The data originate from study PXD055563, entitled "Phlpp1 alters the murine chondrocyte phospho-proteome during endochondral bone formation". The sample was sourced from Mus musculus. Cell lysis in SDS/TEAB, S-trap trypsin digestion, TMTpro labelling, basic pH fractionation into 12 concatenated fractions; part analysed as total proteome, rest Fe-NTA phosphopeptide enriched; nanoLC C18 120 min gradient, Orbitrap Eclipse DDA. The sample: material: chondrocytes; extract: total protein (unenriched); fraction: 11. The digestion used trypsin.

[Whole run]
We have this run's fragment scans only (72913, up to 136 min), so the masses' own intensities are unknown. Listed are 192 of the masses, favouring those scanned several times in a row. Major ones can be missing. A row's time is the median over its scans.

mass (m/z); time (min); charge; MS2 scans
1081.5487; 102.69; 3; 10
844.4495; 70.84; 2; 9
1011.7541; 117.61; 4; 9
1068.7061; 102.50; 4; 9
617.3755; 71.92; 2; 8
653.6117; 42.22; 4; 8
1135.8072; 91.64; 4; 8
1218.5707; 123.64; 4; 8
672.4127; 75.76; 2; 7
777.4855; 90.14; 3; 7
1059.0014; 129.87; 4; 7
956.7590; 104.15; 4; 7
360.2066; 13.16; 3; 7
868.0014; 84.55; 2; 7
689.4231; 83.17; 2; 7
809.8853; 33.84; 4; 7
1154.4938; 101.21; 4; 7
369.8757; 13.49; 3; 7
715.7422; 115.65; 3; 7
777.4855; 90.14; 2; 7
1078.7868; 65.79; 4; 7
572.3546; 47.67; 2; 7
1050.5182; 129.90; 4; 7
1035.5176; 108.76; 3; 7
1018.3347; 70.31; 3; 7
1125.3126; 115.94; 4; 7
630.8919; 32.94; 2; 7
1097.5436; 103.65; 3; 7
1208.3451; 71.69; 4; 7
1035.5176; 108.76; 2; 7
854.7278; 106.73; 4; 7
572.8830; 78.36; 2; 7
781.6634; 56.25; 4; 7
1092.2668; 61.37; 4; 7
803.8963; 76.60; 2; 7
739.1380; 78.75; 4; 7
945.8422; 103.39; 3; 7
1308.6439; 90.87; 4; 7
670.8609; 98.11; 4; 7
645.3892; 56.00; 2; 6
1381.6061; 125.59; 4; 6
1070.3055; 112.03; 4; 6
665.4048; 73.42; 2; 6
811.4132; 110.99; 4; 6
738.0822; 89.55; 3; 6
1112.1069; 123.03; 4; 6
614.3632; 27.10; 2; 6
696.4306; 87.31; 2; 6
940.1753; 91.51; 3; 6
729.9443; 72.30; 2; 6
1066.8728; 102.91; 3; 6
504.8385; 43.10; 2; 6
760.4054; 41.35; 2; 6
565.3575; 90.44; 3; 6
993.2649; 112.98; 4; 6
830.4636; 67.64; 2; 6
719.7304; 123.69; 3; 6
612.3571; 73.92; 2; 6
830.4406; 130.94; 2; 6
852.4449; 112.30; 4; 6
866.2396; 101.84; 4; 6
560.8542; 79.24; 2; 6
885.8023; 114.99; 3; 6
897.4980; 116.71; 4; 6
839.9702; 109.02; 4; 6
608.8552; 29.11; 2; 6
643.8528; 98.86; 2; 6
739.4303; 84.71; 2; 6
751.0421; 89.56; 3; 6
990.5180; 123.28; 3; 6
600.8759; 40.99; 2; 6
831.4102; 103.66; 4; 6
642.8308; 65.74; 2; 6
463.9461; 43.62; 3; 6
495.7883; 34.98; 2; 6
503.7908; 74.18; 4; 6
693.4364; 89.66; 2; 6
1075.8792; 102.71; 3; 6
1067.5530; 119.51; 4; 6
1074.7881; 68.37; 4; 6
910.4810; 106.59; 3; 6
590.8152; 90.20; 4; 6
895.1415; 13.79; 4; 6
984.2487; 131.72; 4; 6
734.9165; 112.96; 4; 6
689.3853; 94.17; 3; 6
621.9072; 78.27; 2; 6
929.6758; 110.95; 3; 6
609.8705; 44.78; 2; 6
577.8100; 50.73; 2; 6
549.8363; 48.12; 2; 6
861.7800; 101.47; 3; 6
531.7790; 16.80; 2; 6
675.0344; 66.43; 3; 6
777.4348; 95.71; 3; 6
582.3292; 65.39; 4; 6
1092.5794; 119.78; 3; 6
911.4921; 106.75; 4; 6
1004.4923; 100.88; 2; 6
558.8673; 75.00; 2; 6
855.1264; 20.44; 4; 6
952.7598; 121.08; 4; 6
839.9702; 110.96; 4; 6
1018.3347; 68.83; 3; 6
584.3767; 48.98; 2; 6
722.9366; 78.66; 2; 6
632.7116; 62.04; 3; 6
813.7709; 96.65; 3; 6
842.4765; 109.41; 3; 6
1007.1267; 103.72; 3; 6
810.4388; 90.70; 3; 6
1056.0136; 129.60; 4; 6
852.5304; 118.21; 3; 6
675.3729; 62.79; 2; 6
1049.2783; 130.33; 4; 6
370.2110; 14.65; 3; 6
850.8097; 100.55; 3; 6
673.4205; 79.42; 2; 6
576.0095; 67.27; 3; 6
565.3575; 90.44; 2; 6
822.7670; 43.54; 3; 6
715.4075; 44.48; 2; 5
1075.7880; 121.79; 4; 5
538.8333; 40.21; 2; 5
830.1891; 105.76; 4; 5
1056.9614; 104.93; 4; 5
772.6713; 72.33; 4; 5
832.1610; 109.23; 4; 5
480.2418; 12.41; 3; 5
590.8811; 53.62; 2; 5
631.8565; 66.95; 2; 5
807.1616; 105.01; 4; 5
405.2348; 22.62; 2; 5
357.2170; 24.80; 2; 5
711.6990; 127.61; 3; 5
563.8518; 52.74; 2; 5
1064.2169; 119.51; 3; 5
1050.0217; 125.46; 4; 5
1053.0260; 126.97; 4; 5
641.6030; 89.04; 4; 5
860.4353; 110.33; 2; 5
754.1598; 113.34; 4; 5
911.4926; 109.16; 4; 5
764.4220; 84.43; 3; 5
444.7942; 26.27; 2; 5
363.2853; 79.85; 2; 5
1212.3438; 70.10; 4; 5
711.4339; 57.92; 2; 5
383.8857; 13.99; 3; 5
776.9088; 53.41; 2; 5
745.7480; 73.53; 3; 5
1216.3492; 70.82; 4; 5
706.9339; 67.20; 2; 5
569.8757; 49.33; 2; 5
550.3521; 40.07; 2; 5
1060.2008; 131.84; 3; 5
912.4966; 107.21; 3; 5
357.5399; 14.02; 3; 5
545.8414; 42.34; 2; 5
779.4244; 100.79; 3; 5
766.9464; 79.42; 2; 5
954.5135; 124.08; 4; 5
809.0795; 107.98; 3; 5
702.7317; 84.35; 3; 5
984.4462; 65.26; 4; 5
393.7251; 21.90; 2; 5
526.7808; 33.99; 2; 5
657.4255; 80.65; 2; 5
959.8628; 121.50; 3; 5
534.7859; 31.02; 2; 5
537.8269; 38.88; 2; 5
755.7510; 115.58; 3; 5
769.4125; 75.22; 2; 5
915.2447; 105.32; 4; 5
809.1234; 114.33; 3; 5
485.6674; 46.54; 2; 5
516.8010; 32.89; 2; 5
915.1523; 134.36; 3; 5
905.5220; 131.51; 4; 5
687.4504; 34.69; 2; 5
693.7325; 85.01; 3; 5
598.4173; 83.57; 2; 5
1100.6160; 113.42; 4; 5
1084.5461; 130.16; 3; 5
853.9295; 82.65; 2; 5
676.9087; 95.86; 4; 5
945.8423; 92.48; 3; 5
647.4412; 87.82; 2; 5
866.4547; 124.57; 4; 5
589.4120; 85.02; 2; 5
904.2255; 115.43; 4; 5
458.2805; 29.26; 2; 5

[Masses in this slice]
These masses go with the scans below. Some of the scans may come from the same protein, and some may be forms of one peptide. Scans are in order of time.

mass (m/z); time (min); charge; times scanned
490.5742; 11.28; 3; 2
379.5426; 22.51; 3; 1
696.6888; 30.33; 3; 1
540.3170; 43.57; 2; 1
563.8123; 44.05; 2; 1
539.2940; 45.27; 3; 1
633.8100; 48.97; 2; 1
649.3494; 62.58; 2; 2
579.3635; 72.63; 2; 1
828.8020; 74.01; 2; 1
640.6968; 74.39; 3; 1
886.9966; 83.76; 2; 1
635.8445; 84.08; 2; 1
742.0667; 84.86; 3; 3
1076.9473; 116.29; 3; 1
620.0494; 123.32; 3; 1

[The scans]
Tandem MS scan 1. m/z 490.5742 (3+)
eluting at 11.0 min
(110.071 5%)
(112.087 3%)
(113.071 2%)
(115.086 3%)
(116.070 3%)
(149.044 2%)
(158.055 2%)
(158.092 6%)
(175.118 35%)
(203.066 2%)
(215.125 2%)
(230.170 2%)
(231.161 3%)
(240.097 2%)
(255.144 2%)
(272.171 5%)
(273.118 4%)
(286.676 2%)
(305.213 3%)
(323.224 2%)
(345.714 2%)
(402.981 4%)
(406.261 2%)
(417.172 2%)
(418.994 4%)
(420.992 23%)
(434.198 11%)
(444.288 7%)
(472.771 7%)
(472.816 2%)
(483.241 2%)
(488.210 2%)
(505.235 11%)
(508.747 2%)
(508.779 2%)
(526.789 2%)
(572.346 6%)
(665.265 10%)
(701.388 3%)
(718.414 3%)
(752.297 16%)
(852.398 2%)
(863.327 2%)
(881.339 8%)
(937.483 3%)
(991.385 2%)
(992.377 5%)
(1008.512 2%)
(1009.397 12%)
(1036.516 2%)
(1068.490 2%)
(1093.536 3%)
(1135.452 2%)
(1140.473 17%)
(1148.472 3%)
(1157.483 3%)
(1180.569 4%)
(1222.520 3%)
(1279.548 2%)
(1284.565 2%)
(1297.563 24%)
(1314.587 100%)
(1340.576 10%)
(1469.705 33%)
Fragment assignments: 175.12 y1 +R | 434.20 y4 +GSD | 505.24 y5 +A | 665.27 y6 +C[Carbamidomethyl] | 752.30 y7 +S | 881.34 y8 +E | 1009.40 y9 +Q | 231.16 b1 2+ +[TMTpro]-R | 718.41 b3 +QE | 483.24 b5 2+ +SC[Carbamidomethyl] | 1036.52 b6 +A | 1093.54 b7 +G | 1180.57 b8 +S | 158.09 y1-NH3 | 273.12 y2-NH3 | 417.17 y4-NH3 | 488.21 y5-NH3 | 863.33 y8-H2O | 991.39 y9-H2O | 992.38 y9-NH3 | 572.35 b2-NH3 | 286.68 b2-NH3 2+ | 701.39 b3-NH3 | 1008.51 a6 | 1469.71 precursor | 112.09 imm. R-NH3 | 305.21 tag ion
Call: [TMTpro]-RQESC[Carbamidomethyl]AGSDR
Estimated probability: 99%
Source protein: Rho guanine nucleotide exchange factor 28 (Arhgef28, P97433)

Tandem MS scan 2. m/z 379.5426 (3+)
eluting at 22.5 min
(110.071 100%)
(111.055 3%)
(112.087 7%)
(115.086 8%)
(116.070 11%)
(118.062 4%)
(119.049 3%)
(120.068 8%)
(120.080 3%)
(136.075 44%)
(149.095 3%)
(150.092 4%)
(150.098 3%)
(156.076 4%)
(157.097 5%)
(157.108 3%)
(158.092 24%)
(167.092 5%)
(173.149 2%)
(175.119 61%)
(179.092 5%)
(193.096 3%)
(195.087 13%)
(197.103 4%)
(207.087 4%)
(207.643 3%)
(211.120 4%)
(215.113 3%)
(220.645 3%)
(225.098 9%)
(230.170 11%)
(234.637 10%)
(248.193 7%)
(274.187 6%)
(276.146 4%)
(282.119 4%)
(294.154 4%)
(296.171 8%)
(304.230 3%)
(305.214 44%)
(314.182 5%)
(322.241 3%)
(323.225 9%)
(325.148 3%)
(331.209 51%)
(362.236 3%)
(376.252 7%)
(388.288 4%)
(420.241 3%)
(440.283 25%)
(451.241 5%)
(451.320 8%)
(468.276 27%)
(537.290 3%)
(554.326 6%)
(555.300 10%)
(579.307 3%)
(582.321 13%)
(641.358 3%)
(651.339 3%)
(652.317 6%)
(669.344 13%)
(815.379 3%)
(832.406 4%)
Fragment assignments: 175.12 y1 +R | 274.19 y2 +V | 331.21 y3 +G | 234.64 y4 2+ +H | 555.30 y5 +S | 468.28 b1 +[TMTpro]-Y | 582.32 b2 +N | 157.11 y1-H2O | 158.09 y1-NH3 | 314.18 y3-NH3 | 451.24 y4-NH3 | 537.29 y5-H2O | 651.34 b3-H2O | 440.28 a1 | 554.33 a2 | 641.36 a3 | 157.10 internal-GV | 167.09 internal-HG-CO | 195.09 internal-HG | 197.10 internal-SH-CO | 207.09 internal-SH-H2O | 225.10 internal-SH | 282.12 internal-SHG | 294.15 internal-HGV | 110.07 imm. H | 112.09 imm. R-NH3 | 136.08 imm. Y | 305.21 tag ion
Call: [TMTpro]-YNSHGVR
Estimated probability: 99%
Source protein: Nucleoporin NUP188 (Nup188, Q6ZQH8)

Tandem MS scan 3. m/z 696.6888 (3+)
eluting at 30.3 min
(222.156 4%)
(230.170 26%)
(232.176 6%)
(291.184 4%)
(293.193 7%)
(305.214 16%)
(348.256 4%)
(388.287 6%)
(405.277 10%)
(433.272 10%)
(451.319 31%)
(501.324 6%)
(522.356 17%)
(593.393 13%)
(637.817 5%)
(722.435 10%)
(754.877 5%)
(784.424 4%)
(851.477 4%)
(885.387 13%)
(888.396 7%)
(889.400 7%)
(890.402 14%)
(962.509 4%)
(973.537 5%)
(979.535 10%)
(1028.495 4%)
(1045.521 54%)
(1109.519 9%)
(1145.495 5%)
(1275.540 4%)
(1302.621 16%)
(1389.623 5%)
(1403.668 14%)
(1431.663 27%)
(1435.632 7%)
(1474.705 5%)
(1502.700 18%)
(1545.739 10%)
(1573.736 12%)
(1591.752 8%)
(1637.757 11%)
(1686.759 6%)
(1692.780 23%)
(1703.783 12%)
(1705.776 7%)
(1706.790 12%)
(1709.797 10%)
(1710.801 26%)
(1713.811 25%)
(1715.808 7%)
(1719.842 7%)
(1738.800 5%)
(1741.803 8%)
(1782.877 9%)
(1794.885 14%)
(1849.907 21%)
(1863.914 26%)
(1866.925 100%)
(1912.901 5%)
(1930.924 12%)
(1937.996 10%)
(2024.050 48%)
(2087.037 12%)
Fragment assignments: 451.32 y1 +K[TMTpro] | 522.36 y2 +A | 593.39 y3 +A | 722.44 y4 +E | 851.48 y5 +E | 979.54 y6 +Q | 754.88 y10 2+ | 433.27 b1 +[TMTpro]-Q | 1109.52 b6 | 962.51 y6-NH3 | 1045.52 b6-CH4SO | 1302.62 b8-CH4SO | 1431.66 b9-CH4SO | 1502.70 b10-CH4SO | 1573.74 b11-CH4SO | 405.28 a1 | 305.21 tag ion
Call: [TMTpro]-QM[Oxidation]REEDQEEAAK[TMTpro]
Estimated probability: 99%
Source protein: Ribosome biogenesis regulatory protein homolog (Rrs1, Q9CYH6)

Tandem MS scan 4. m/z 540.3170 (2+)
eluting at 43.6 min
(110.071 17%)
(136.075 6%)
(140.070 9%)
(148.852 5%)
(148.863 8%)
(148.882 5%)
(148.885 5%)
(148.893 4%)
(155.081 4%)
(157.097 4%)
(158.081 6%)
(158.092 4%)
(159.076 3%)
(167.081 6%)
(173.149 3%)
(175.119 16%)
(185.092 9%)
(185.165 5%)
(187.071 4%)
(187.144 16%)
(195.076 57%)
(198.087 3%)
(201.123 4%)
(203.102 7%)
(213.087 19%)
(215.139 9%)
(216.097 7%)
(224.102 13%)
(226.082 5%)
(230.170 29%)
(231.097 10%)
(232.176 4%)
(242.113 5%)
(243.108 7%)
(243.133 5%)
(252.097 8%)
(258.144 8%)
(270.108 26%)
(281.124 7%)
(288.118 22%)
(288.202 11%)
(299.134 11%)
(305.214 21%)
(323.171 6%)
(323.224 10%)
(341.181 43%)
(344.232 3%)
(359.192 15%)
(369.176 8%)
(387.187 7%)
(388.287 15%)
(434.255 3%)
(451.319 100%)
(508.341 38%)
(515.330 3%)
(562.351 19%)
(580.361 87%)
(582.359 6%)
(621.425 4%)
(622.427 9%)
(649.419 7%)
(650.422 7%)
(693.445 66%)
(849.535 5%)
Fragment assignments: 451.32 y1 +K[TMTpro] | 580.36 y2 +E | 693.45 y3 +I | 849.54 y5 +GV | 231.10 b2 +ET | 288.12 b3 +G | 387.19 b4 +V | 562.35 y2-H2O | 213.09 b2-H2O | 270.11 b3-H2O | 369.18 b4-H2O | 203.10 a2 | 359.19 a4 | 157.10 internal-GV | 159.08 internal-TG | 215.14 internal-IE-CO | 243.13 internal-IE | 258.14 internal-TGV | 305.21 tag ion
Call: ETGVIEK[TMTpro]
Estimated probability: 98%
Source protein: Cold shock domain-containing protein E1 (Csde1, Q91W50)

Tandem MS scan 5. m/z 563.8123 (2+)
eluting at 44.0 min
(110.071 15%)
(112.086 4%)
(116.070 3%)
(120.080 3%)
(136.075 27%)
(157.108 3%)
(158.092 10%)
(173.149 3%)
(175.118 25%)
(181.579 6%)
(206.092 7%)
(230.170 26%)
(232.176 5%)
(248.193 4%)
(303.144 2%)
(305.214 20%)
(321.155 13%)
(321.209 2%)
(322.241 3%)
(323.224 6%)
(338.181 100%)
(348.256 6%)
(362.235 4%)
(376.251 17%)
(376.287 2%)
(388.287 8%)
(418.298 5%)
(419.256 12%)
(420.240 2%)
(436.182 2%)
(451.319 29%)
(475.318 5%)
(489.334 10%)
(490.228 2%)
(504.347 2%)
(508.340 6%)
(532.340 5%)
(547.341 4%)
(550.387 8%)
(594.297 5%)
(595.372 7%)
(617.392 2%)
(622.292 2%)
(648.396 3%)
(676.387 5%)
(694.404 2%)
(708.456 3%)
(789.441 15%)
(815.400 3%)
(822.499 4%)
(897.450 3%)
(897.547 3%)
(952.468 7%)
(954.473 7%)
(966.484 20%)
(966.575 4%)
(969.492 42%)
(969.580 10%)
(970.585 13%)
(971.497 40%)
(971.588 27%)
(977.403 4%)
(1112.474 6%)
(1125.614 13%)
Fragment assignments: 175.12 y1 +R | 338.18 y2 +Y | 376.25 b1 +[TMTpro]-A | 489.33 b2 +L | 617.39 b3 +Q | 789.44 b5 +GD | 157.11 y1-H2O | 158.09 y1-NH3 | 321.16 y2-NH3 | 436.18 y3-NH3 | 348.26 a1 | 112.09 imm. R-NH3 | 136.08 imm. Y | 305.21 tag ion
Call: [TMTpro]-ALQGDYR
Estimated probability: 50%
Source protein: Transmembrane and coiled-coil domain-containing protein 3 (Tmco3, Q8BH01), if the peptide is right

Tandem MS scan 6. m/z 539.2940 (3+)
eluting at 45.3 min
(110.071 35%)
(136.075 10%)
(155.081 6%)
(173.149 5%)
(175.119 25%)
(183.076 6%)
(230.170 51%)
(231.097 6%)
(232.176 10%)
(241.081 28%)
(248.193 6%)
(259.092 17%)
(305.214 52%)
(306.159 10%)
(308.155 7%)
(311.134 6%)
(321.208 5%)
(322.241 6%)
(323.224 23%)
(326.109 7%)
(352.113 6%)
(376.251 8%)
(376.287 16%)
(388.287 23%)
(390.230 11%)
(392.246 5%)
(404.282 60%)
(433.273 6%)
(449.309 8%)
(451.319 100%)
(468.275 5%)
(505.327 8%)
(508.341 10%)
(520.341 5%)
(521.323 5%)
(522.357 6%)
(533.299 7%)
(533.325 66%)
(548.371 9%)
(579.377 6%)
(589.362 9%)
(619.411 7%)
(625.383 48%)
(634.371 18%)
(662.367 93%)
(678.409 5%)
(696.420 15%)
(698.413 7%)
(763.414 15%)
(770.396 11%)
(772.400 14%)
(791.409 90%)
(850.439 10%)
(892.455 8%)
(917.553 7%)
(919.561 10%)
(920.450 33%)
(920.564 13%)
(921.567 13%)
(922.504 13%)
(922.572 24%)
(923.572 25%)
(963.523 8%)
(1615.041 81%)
Fragment assignments: 451.32 y1 +K[TMTpro] | 625.38 y3 +SS | 696.42 y4 +A | 404.28 b1 +[TMTpro]-V | 533.33 b2 +E | 662.37 b3 +E | 791.41 b4 +E | 920.45 b5 +E | 520.34 y2-H2O | 521.32 y2-NH3 | 678.41 y4-H2O | 376.29 a1 | 505.33 a2 | 634.37 a3 | 763.41 a4 | 892.46 a5 | 231.10 internal-EE-CO | 241.08 internal-EE-H2O | 259.09 internal-EE | 305.21 tag ion
Call: [TMTpro]-VEEEEASSK[TMTpro]
Estimated probability: 99%
Source protein: Transmembrane and coiled-coil domain-containing protein 3 (Tmco3, Q8BH01)

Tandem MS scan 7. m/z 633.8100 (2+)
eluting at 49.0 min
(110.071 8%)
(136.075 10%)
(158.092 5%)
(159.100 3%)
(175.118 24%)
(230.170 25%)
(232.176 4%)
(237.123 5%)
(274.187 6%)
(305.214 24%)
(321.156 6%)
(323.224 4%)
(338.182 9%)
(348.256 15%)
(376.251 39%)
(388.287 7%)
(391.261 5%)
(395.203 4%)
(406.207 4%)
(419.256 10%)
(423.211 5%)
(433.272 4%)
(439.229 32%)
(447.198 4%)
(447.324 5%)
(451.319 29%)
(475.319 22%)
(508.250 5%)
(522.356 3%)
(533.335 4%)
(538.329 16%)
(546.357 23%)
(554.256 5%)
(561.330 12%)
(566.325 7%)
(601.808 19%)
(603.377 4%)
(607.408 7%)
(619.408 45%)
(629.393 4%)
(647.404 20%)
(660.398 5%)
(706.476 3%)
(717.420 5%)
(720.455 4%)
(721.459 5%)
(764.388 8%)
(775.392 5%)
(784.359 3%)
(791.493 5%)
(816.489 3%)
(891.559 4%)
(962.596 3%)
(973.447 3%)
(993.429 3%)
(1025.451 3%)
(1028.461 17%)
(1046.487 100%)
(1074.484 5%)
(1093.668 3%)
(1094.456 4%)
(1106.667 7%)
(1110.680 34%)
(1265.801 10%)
Fragment assignments: 175.12 y1 +R | 338.18 y2 +Y | 439.23 y3 +T | 554.26 y4 +D | 419.26 b1 +[TMTpro]-N | 566.33 b2 +F | 158.09 y1-NH3 | 321.16 y2-NH3 | 784.36 y6-CH4SO | 764.39 b4-CH4SO | 1074.48 b6-H2O | 391.26 a1 | 538.33 a2 | 601.81 precursor-CH4SO 2+ | 136.08 imm. Y | 305.21 tag ion
Call: [TMTpro]-NFM[Oxidation]DTYR
Estimated probability: 99%
Source protein: Sterol O-acyltransferase 1 (Soat1, Q61263)
Another precursor seems to contribute: [TMTpro]-AVATPAK[TMTpro], charge 2, m/z 633.41; its peaks: 451.32 y1 | 475.32 b2 | 522.36 y2 | 546.36 b3 | 619.41 y3 | 647.40 b4 | 720.46 y4 | 791.49 y5

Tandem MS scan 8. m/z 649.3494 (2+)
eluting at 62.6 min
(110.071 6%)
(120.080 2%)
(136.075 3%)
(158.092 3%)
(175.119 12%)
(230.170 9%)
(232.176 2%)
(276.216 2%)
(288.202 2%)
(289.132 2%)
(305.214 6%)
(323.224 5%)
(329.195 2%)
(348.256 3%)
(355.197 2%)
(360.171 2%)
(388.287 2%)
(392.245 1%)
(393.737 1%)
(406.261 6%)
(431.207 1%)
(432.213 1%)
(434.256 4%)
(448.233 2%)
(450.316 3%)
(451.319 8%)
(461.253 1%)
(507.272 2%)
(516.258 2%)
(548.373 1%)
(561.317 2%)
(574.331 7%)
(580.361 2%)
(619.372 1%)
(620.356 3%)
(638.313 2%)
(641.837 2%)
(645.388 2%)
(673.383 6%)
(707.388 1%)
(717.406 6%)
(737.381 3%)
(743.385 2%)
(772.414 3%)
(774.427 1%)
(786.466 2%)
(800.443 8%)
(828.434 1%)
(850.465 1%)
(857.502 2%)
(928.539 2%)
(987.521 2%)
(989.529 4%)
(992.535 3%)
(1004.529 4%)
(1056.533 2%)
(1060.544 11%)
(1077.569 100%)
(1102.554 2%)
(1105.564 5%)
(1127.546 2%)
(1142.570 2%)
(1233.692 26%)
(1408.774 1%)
Fragment assignments: 175.12 y1 +R | 448.23 y4 +AAM | 561.32 y5 +I | 717.41 y7 +GV | 434.26 b1 +[TMTpro]-E | 638.31 b3 +M[Oxidation]G | 737.38 b4 +V | 850.47 b5 +I | 992.54 b7 +AA | 158.09 y1-NH3 | 289.13 y2-NH3 | 360.17 y3-NH3 | 431.21 y4-NH3 | 800.44 y8-CH4SO | 673.38 b4-CH4SO | 786.47 b5-CH4SO | 857.50 b6-CH4SO | 928.54 b7-CH4SO | 1105.56 b8-H2O | 406.26 a1 | 305.21 tag ion
Call: [TMTpro]-EM[Oxidation]GVIAAMR
Estimated probability: 99%
Source protein: Cold shock domain-containing protein E1 (Csde1, Q91W50)

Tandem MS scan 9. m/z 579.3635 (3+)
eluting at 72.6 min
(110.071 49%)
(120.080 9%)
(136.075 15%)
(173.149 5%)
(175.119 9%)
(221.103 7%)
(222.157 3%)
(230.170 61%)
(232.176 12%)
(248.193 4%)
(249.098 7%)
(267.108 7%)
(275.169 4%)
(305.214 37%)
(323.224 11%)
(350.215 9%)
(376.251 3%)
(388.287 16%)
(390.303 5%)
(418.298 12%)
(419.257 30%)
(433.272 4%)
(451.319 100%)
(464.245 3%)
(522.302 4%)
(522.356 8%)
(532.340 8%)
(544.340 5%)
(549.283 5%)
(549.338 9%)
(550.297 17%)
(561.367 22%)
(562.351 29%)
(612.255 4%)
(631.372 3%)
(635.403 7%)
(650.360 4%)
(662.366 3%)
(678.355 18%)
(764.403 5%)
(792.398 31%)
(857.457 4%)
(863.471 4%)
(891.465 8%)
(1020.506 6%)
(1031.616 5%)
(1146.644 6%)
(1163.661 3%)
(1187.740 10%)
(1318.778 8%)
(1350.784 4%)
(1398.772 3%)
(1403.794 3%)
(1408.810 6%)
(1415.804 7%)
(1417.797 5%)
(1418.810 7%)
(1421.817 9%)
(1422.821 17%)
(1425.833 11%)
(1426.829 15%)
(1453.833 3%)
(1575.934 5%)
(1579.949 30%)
Fragment assignments: 451.32 y1 +K[TMTpro] | 635.40 y3 +PS | 1187.74 y8 | 1318.78 y9 +M | 418.30 b1 +[TMTpro]-I | 549.34 b2 +M | 390.30 a1 | 305.21 tag ion
Call: [TMTpro]-IMPTVVRPSK[TMTpro]
Estimated probability: 90%
Source protein: Polyamine-transporting ATPase 13A3 (Atp13a3, Q5XF89)

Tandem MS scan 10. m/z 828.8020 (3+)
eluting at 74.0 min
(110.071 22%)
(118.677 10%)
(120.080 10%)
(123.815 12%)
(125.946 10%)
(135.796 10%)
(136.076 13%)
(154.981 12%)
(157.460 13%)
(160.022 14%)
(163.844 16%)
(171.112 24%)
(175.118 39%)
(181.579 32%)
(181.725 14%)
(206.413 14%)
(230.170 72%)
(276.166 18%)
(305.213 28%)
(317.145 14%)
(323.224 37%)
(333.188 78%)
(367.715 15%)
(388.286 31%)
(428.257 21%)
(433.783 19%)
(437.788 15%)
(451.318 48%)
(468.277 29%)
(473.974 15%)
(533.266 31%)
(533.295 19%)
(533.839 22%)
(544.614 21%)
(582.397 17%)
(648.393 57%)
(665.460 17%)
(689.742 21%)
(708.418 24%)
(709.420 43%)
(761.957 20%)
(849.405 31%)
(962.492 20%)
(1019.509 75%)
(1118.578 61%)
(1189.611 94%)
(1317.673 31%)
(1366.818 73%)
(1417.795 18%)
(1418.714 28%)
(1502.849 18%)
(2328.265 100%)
Fragment assignments: 175.12 y1 +R | 276.17 y2 +T | 333.19 y3 +G | 533.27 y5 +AE | 849.41 y8 +STQ | 962.49 y9 +L | 1019.51 y10 +G | 1118.58 y11 +V | 1189.61 y12 +A | 1317.67 y13 +Q | 1418.71 y14 +T | 433.78 b2 2+ +[TMTpro]-K[TMTpro]E | 533.84 b4 2+ +SL | 648.39 b6 2+ +TQ | 1366.82 b7 +A | 761.96 b9 2+ +VG | 171.11 internal-AV | 317.15 internal-STQ | 305.21 tag ion
Call: [TMTpro]-K[TMTpro]ESLTQAVGLSTQAEGTR
Estimated probability: 99%
Source protein: Nucleoporin NUP188 (Nup188, Q6ZQH8)

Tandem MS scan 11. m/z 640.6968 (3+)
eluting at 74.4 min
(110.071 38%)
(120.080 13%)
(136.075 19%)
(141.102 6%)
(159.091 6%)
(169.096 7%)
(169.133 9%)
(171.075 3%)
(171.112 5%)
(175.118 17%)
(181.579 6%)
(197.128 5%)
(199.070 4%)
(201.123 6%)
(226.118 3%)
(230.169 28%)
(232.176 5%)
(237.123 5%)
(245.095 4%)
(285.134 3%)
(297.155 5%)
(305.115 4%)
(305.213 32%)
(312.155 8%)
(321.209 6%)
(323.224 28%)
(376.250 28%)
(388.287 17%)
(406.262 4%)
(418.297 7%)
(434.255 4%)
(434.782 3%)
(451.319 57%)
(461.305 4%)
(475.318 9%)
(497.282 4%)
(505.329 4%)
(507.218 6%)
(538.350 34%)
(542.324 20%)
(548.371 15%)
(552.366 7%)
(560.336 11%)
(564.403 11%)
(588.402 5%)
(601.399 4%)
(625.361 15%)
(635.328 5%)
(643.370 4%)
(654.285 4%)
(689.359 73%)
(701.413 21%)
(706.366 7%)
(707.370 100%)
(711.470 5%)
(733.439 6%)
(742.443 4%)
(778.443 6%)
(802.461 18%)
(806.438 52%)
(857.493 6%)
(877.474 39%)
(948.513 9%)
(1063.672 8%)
Fragment assignments: 451.32 y1 +K[TMTpro] | 538.35 y2 +S | 701.41 y3 +Y | 802.46 y4 +T | 376.25 b1 +[TMTpro]-A | 560.34 b3 +PS | 707.37 b4 +M[Oxidation] | 806.44 b5 +V | 877.47 b6 +A | 948.51 b7 +A | 542.32 b3-H2O | 643.37 b4-CH4SO | 689.36 b4-H2O | 742.44 b5-CH4SO | 778.44 a5 | 171.11 internal-VA | 201.12 internal-VT | 136.08 imm. Y | 305.21 tag ion
Call: [TMTpro]-APSM[Oxidation]VAAAVTYSK[TMTpro]
Estimated probability: 99%
Source protein: ATP synthase F(0) complex subunit g, mitochondrial (Atp5mg, Q9CPQ8)

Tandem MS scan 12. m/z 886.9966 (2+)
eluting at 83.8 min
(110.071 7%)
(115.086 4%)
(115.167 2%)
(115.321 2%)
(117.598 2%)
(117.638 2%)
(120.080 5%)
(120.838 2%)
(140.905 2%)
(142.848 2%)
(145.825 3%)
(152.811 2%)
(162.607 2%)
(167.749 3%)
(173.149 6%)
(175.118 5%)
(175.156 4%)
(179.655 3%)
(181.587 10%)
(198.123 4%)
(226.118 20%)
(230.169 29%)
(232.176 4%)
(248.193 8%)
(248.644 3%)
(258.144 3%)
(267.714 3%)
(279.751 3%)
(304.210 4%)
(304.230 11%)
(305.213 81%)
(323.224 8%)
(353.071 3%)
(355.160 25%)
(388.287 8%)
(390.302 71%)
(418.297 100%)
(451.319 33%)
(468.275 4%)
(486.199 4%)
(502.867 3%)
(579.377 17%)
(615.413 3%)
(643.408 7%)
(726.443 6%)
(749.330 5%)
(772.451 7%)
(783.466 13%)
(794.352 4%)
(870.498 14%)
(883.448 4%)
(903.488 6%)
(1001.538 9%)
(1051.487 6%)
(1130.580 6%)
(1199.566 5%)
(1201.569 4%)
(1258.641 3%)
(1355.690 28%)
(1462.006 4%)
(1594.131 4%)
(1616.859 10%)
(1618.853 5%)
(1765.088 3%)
Fragment assignments: 451.32 y1 +K[TMTpro] | 579.38 y2 +Q | 726.44 y3 +F | 783.47 y4 +G | 870.50 y5 +S | 1001.54 y6 +M | 1130.58 y7 +E | 1258.64 y8 +Q | 1355.69 y9 +P | 418.30 b1 +[TMTpro]-L | 643.41 b3 +PQ | 772.45 b4 +E | 903.49 b5 +M | 390.30 a1 | 615.41 a3 | 198.12 internal-PQ-CO | 226.12 internal-PQ | 355.16 internal-PQE | 486.20 internal-PQEM | 120.08 imm. F | 305.21 tag ion
Call: [TMTpro]-LPQEMSGFQK[TMTpro]
Estimated probability: 99%
Source protein: Complement component receptor 1-like protein (Cr1l, Q64735)

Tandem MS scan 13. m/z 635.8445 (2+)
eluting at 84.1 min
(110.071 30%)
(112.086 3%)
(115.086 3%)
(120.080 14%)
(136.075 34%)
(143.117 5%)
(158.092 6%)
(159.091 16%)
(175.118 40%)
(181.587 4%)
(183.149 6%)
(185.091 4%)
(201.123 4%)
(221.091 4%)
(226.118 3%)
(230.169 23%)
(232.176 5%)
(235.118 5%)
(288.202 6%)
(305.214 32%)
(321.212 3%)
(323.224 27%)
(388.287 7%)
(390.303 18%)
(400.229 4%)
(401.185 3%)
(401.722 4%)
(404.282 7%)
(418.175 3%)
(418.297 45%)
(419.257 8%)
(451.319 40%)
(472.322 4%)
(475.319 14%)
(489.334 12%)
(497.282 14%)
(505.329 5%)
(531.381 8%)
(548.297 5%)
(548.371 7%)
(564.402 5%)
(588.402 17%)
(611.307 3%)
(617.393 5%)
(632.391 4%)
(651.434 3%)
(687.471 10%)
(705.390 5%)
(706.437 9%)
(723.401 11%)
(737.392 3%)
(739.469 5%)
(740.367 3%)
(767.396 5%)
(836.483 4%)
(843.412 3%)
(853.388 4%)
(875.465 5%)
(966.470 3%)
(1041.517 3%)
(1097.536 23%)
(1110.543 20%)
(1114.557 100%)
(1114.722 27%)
Fragment assignments: 175.12 y1 +R | 853.39 y7 | 418.30 b1 +[TMTpro]-L | 505.33 b2 +S | 723.40 b4 +MS | 836.48 b5 +L | 158.09 y1-NH3 | 418.18 y3-NH3 | 705.39 b4-H2O | 390.30 a1 | 112.09 imm. R-NH3 | 305.21 tag ion
Call: [TMTpro]-LSMSLMER
Estimated probability: 95%
Source protein: Nucleoporin NUP188 (Nup188, Q6ZQH8)
Another precursor seems to contribute: [TMTpro]-VALVYGQMNEPPGAR, charge 3, m/z 636.01; its peaks: 400.23 y4 | 475.32 b2 | 497.28 y5 | 588.40 b3 | 687.47 b4 | 740.37 y7

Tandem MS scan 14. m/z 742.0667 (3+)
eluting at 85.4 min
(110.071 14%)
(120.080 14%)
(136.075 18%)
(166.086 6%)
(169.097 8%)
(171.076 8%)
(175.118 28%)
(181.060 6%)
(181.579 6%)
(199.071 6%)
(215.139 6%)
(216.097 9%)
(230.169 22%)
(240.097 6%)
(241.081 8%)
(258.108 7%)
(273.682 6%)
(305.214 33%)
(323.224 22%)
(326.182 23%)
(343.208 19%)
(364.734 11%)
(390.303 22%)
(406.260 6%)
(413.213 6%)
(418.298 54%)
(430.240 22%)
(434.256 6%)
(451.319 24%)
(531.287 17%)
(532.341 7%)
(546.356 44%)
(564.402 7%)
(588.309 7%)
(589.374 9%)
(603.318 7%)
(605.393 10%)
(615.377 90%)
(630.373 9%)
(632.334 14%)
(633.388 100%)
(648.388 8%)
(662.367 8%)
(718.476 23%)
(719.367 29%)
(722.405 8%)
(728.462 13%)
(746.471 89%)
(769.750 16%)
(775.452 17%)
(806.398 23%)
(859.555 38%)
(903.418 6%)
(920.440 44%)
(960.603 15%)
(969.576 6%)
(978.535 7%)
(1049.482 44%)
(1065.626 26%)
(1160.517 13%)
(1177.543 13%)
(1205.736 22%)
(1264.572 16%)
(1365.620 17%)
Fragment assignments: 175.12 y1 +R | 343.21 y3 +PA | 430.24 y4 +S | 531.29 y5 +T | 632.33 y6 +T | 719.37 y7 +S | 806.40 y8 +S | 920.44 y9 +N | 1049.48 y10 +E | 1177.54 y11 +Q | 1264.57 y12 +S | 1365.62 y13 +T | 418.30 b1 +[TMTpro]-L | 546.36 b2 +Q | 633.39 b3 +S | 746.47 b4 +L | 859.56 b5 +L | 960.60 b6 +T | 326.18 y3-NH3 | 413.21 y4-NH3 | 903.42 y9-NH3 | 1160.52 y11-NH3 | 615.38 b3-H2O | 728.46 b4-H2O | 390.30 a1 | 605.39 a3 | 718.48 a4 | 169.10 internal-PA | 215.14 internal-LT | 216.10 internal-QS | 240.10 internal-QE-H2O | 258.11 internal-QE | 305.21 tag ion
Call: [TMTpro]-LQSLLTSQENSSTTSPAR
Estimated probability: 90%
Source protein: Complement component receptor 1-like protein (Cr1l, Q64735)

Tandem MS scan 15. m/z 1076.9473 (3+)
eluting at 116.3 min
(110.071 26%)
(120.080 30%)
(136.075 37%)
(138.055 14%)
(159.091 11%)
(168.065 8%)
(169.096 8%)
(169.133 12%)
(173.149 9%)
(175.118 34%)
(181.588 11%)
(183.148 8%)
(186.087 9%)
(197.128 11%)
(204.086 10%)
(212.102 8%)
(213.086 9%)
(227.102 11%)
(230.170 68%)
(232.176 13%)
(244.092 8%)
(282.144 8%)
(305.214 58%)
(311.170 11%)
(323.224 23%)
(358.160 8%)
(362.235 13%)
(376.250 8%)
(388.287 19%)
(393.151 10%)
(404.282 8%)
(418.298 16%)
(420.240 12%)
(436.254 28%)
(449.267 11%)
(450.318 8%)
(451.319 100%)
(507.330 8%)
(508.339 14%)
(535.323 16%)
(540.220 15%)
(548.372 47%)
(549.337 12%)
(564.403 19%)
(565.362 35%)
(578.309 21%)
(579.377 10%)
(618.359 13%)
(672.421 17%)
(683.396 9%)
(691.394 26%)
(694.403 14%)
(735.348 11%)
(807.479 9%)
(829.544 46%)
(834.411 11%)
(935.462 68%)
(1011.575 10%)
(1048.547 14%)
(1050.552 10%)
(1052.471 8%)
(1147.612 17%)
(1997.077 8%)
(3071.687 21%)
Fragment assignments: 451.32 y1 +K[TMTpro] | 564.40 y2 +L | 829.54 y5 +PPA | 362.24 b1 +[TMTpro]-G | 449.27 b2 +S | 578.31 b3 +E | 691.39 b4 +I | 935.46 b6 +ED | 1048.55 b7 +L | 1147.61 b8 +V | 311.17 internal-PVN | 358.16 internal-IED | 618.36 internal-PVNLPP | 305.21 tag ion
Call: [TMTpro]-GSEIEDLVLLDEEARPVNLPPALK[TMTpro] selected as M+3
Estimated probability: 90%
Source protein: CDKN2A-interacting protein (Cdkn2aip, Q8BI72)

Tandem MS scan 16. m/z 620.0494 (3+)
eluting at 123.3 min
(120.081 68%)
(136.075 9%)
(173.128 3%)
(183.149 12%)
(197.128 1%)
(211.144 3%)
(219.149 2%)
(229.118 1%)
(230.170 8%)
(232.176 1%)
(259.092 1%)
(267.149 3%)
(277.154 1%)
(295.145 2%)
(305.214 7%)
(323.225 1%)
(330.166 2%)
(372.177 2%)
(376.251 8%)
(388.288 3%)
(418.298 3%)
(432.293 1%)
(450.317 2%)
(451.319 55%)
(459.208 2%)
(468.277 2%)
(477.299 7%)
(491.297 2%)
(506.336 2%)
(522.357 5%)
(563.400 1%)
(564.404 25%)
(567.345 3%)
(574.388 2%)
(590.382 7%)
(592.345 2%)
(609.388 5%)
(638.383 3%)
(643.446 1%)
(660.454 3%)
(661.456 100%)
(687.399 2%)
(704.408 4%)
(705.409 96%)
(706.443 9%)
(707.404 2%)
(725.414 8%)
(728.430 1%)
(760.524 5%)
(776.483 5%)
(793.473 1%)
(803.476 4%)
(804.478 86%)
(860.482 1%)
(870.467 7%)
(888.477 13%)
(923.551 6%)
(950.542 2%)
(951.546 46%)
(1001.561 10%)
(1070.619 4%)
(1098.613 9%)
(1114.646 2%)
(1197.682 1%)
Fragment assignments: 451.32 y1 +K[TMTpro] | 564.40 y2 +L | 661.46 y3 +P | 760.52 y4 +V | 376.25 b1 +[TMTpro]-A | 477.30 b2 +T | 590.38 b3 +L | 705.41 b4 +D | 804.48 b5 +V | 951.55 b6 +F | 1098.61 b7 +F | 1197.68 b8 +V | 643.45 y3-H2O | 687.40 b4-H2O | 776.48 a5 | 923.55 a6 | 1070.62 a7 | 183.15 internal-PL-CO | 197.13 internal-VP | 211.14 internal-PL | 229.12 internal-LD | 267.15 internal-FF-CO | 295.15 internal-FF | 330.17 internal-TLD | 120.08 imm. F | 305.21 tag ion
Call: [TMTpro]-ATLDVFFVPLK[TMTpro]
Estimated probability: 99%
Source protein: CDKN2A-interacting protein (Cdkn2aip, Q8BI72)

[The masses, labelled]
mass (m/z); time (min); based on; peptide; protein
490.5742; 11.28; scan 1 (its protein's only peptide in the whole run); [TMTpro]-RQESC[Carbamidomethyl]AGSDR; Arhgef28 (rests on one peptide)
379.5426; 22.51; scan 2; [TMTpro]-YNSHGVR; Nup188
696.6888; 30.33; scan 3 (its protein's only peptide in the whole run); [TMTpro]-QM[Oxidation]REEDQEEAAK[TMTpro]; Rrs1 (rests on one peptide)
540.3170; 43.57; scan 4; ETGVIEK[TMTpro]; Csde1
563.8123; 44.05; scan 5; [TMTpro]-ALQGDYR (uncertain); Tmco3, if the peptide is right
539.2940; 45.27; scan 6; [TMTpro]-VEEEEASSK[TMTpro]; Tmco3
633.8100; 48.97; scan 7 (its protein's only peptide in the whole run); [TMTpro]-NFM[Oxidation]DTYR; Soat1 (rests on one peptide)
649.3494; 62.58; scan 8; [TMTpro]-EM[Oxidation]GVIAAMR; Csde1
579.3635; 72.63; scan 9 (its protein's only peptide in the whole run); [TMTpro]-IMPTVVRPSK[TMTpro]; Atp13a3 (rests on one peptide)
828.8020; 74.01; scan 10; [TMTpro]-K[TMTpro]ESLTQAVGLSTQAEGTR; Nup188
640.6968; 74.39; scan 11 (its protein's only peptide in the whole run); [TMTpro]-APSM[Oxidation]VAAAVTYSK[TMTpro]; Atp5mg (rests on one peptide)
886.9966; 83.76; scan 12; [TMTpro]-LPQEMSGFQK[TMTpro]; Cr1l
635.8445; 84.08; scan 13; [TMTpro]-LSMSLMER; Nup188
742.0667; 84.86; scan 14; [TMTpro]-LQSLLTSQENSSTTSPAR; Cr1l
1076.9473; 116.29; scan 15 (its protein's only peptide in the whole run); [TMTpro]-GSEIEDLVLLDEEARPVNLPPALK[TMTpro] selected as M+3; Cdkn2aip (rests on one peptide)
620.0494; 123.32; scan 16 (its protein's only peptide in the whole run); [TMTpro]-ATLDVFFVPLK[TMTpro]; Cdkn2aip (rests on one peptide)

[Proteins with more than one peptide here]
- Scans 2, 10 and 13: 3 peptides of Nucleoporin NUP188 (Nup188, Q6ZQH8). These scans cover residues 723-729, 1399-1406 and 1638-1655 of its 1759 residues.
- Scans 4 and 8: 2 peptides of Cold shock domain-containing protein E1 (Csde1, Q91W50). These scans cover residues 26-32 and 349-357 of its 798 residues.
- Scans 12 and 14: 2 peptides of Complement component receptor 1-like protein (Cr1l, Q64735). These scans cover residues 344-353 and 458-475 of its 483 residues.
- Scans 15 and 16: 2 peptides of CDKN2A-interacting protein (Cdkn2aip, Q8BI72). These scans cover residues 459-469 and 534-557 of its 563 residues.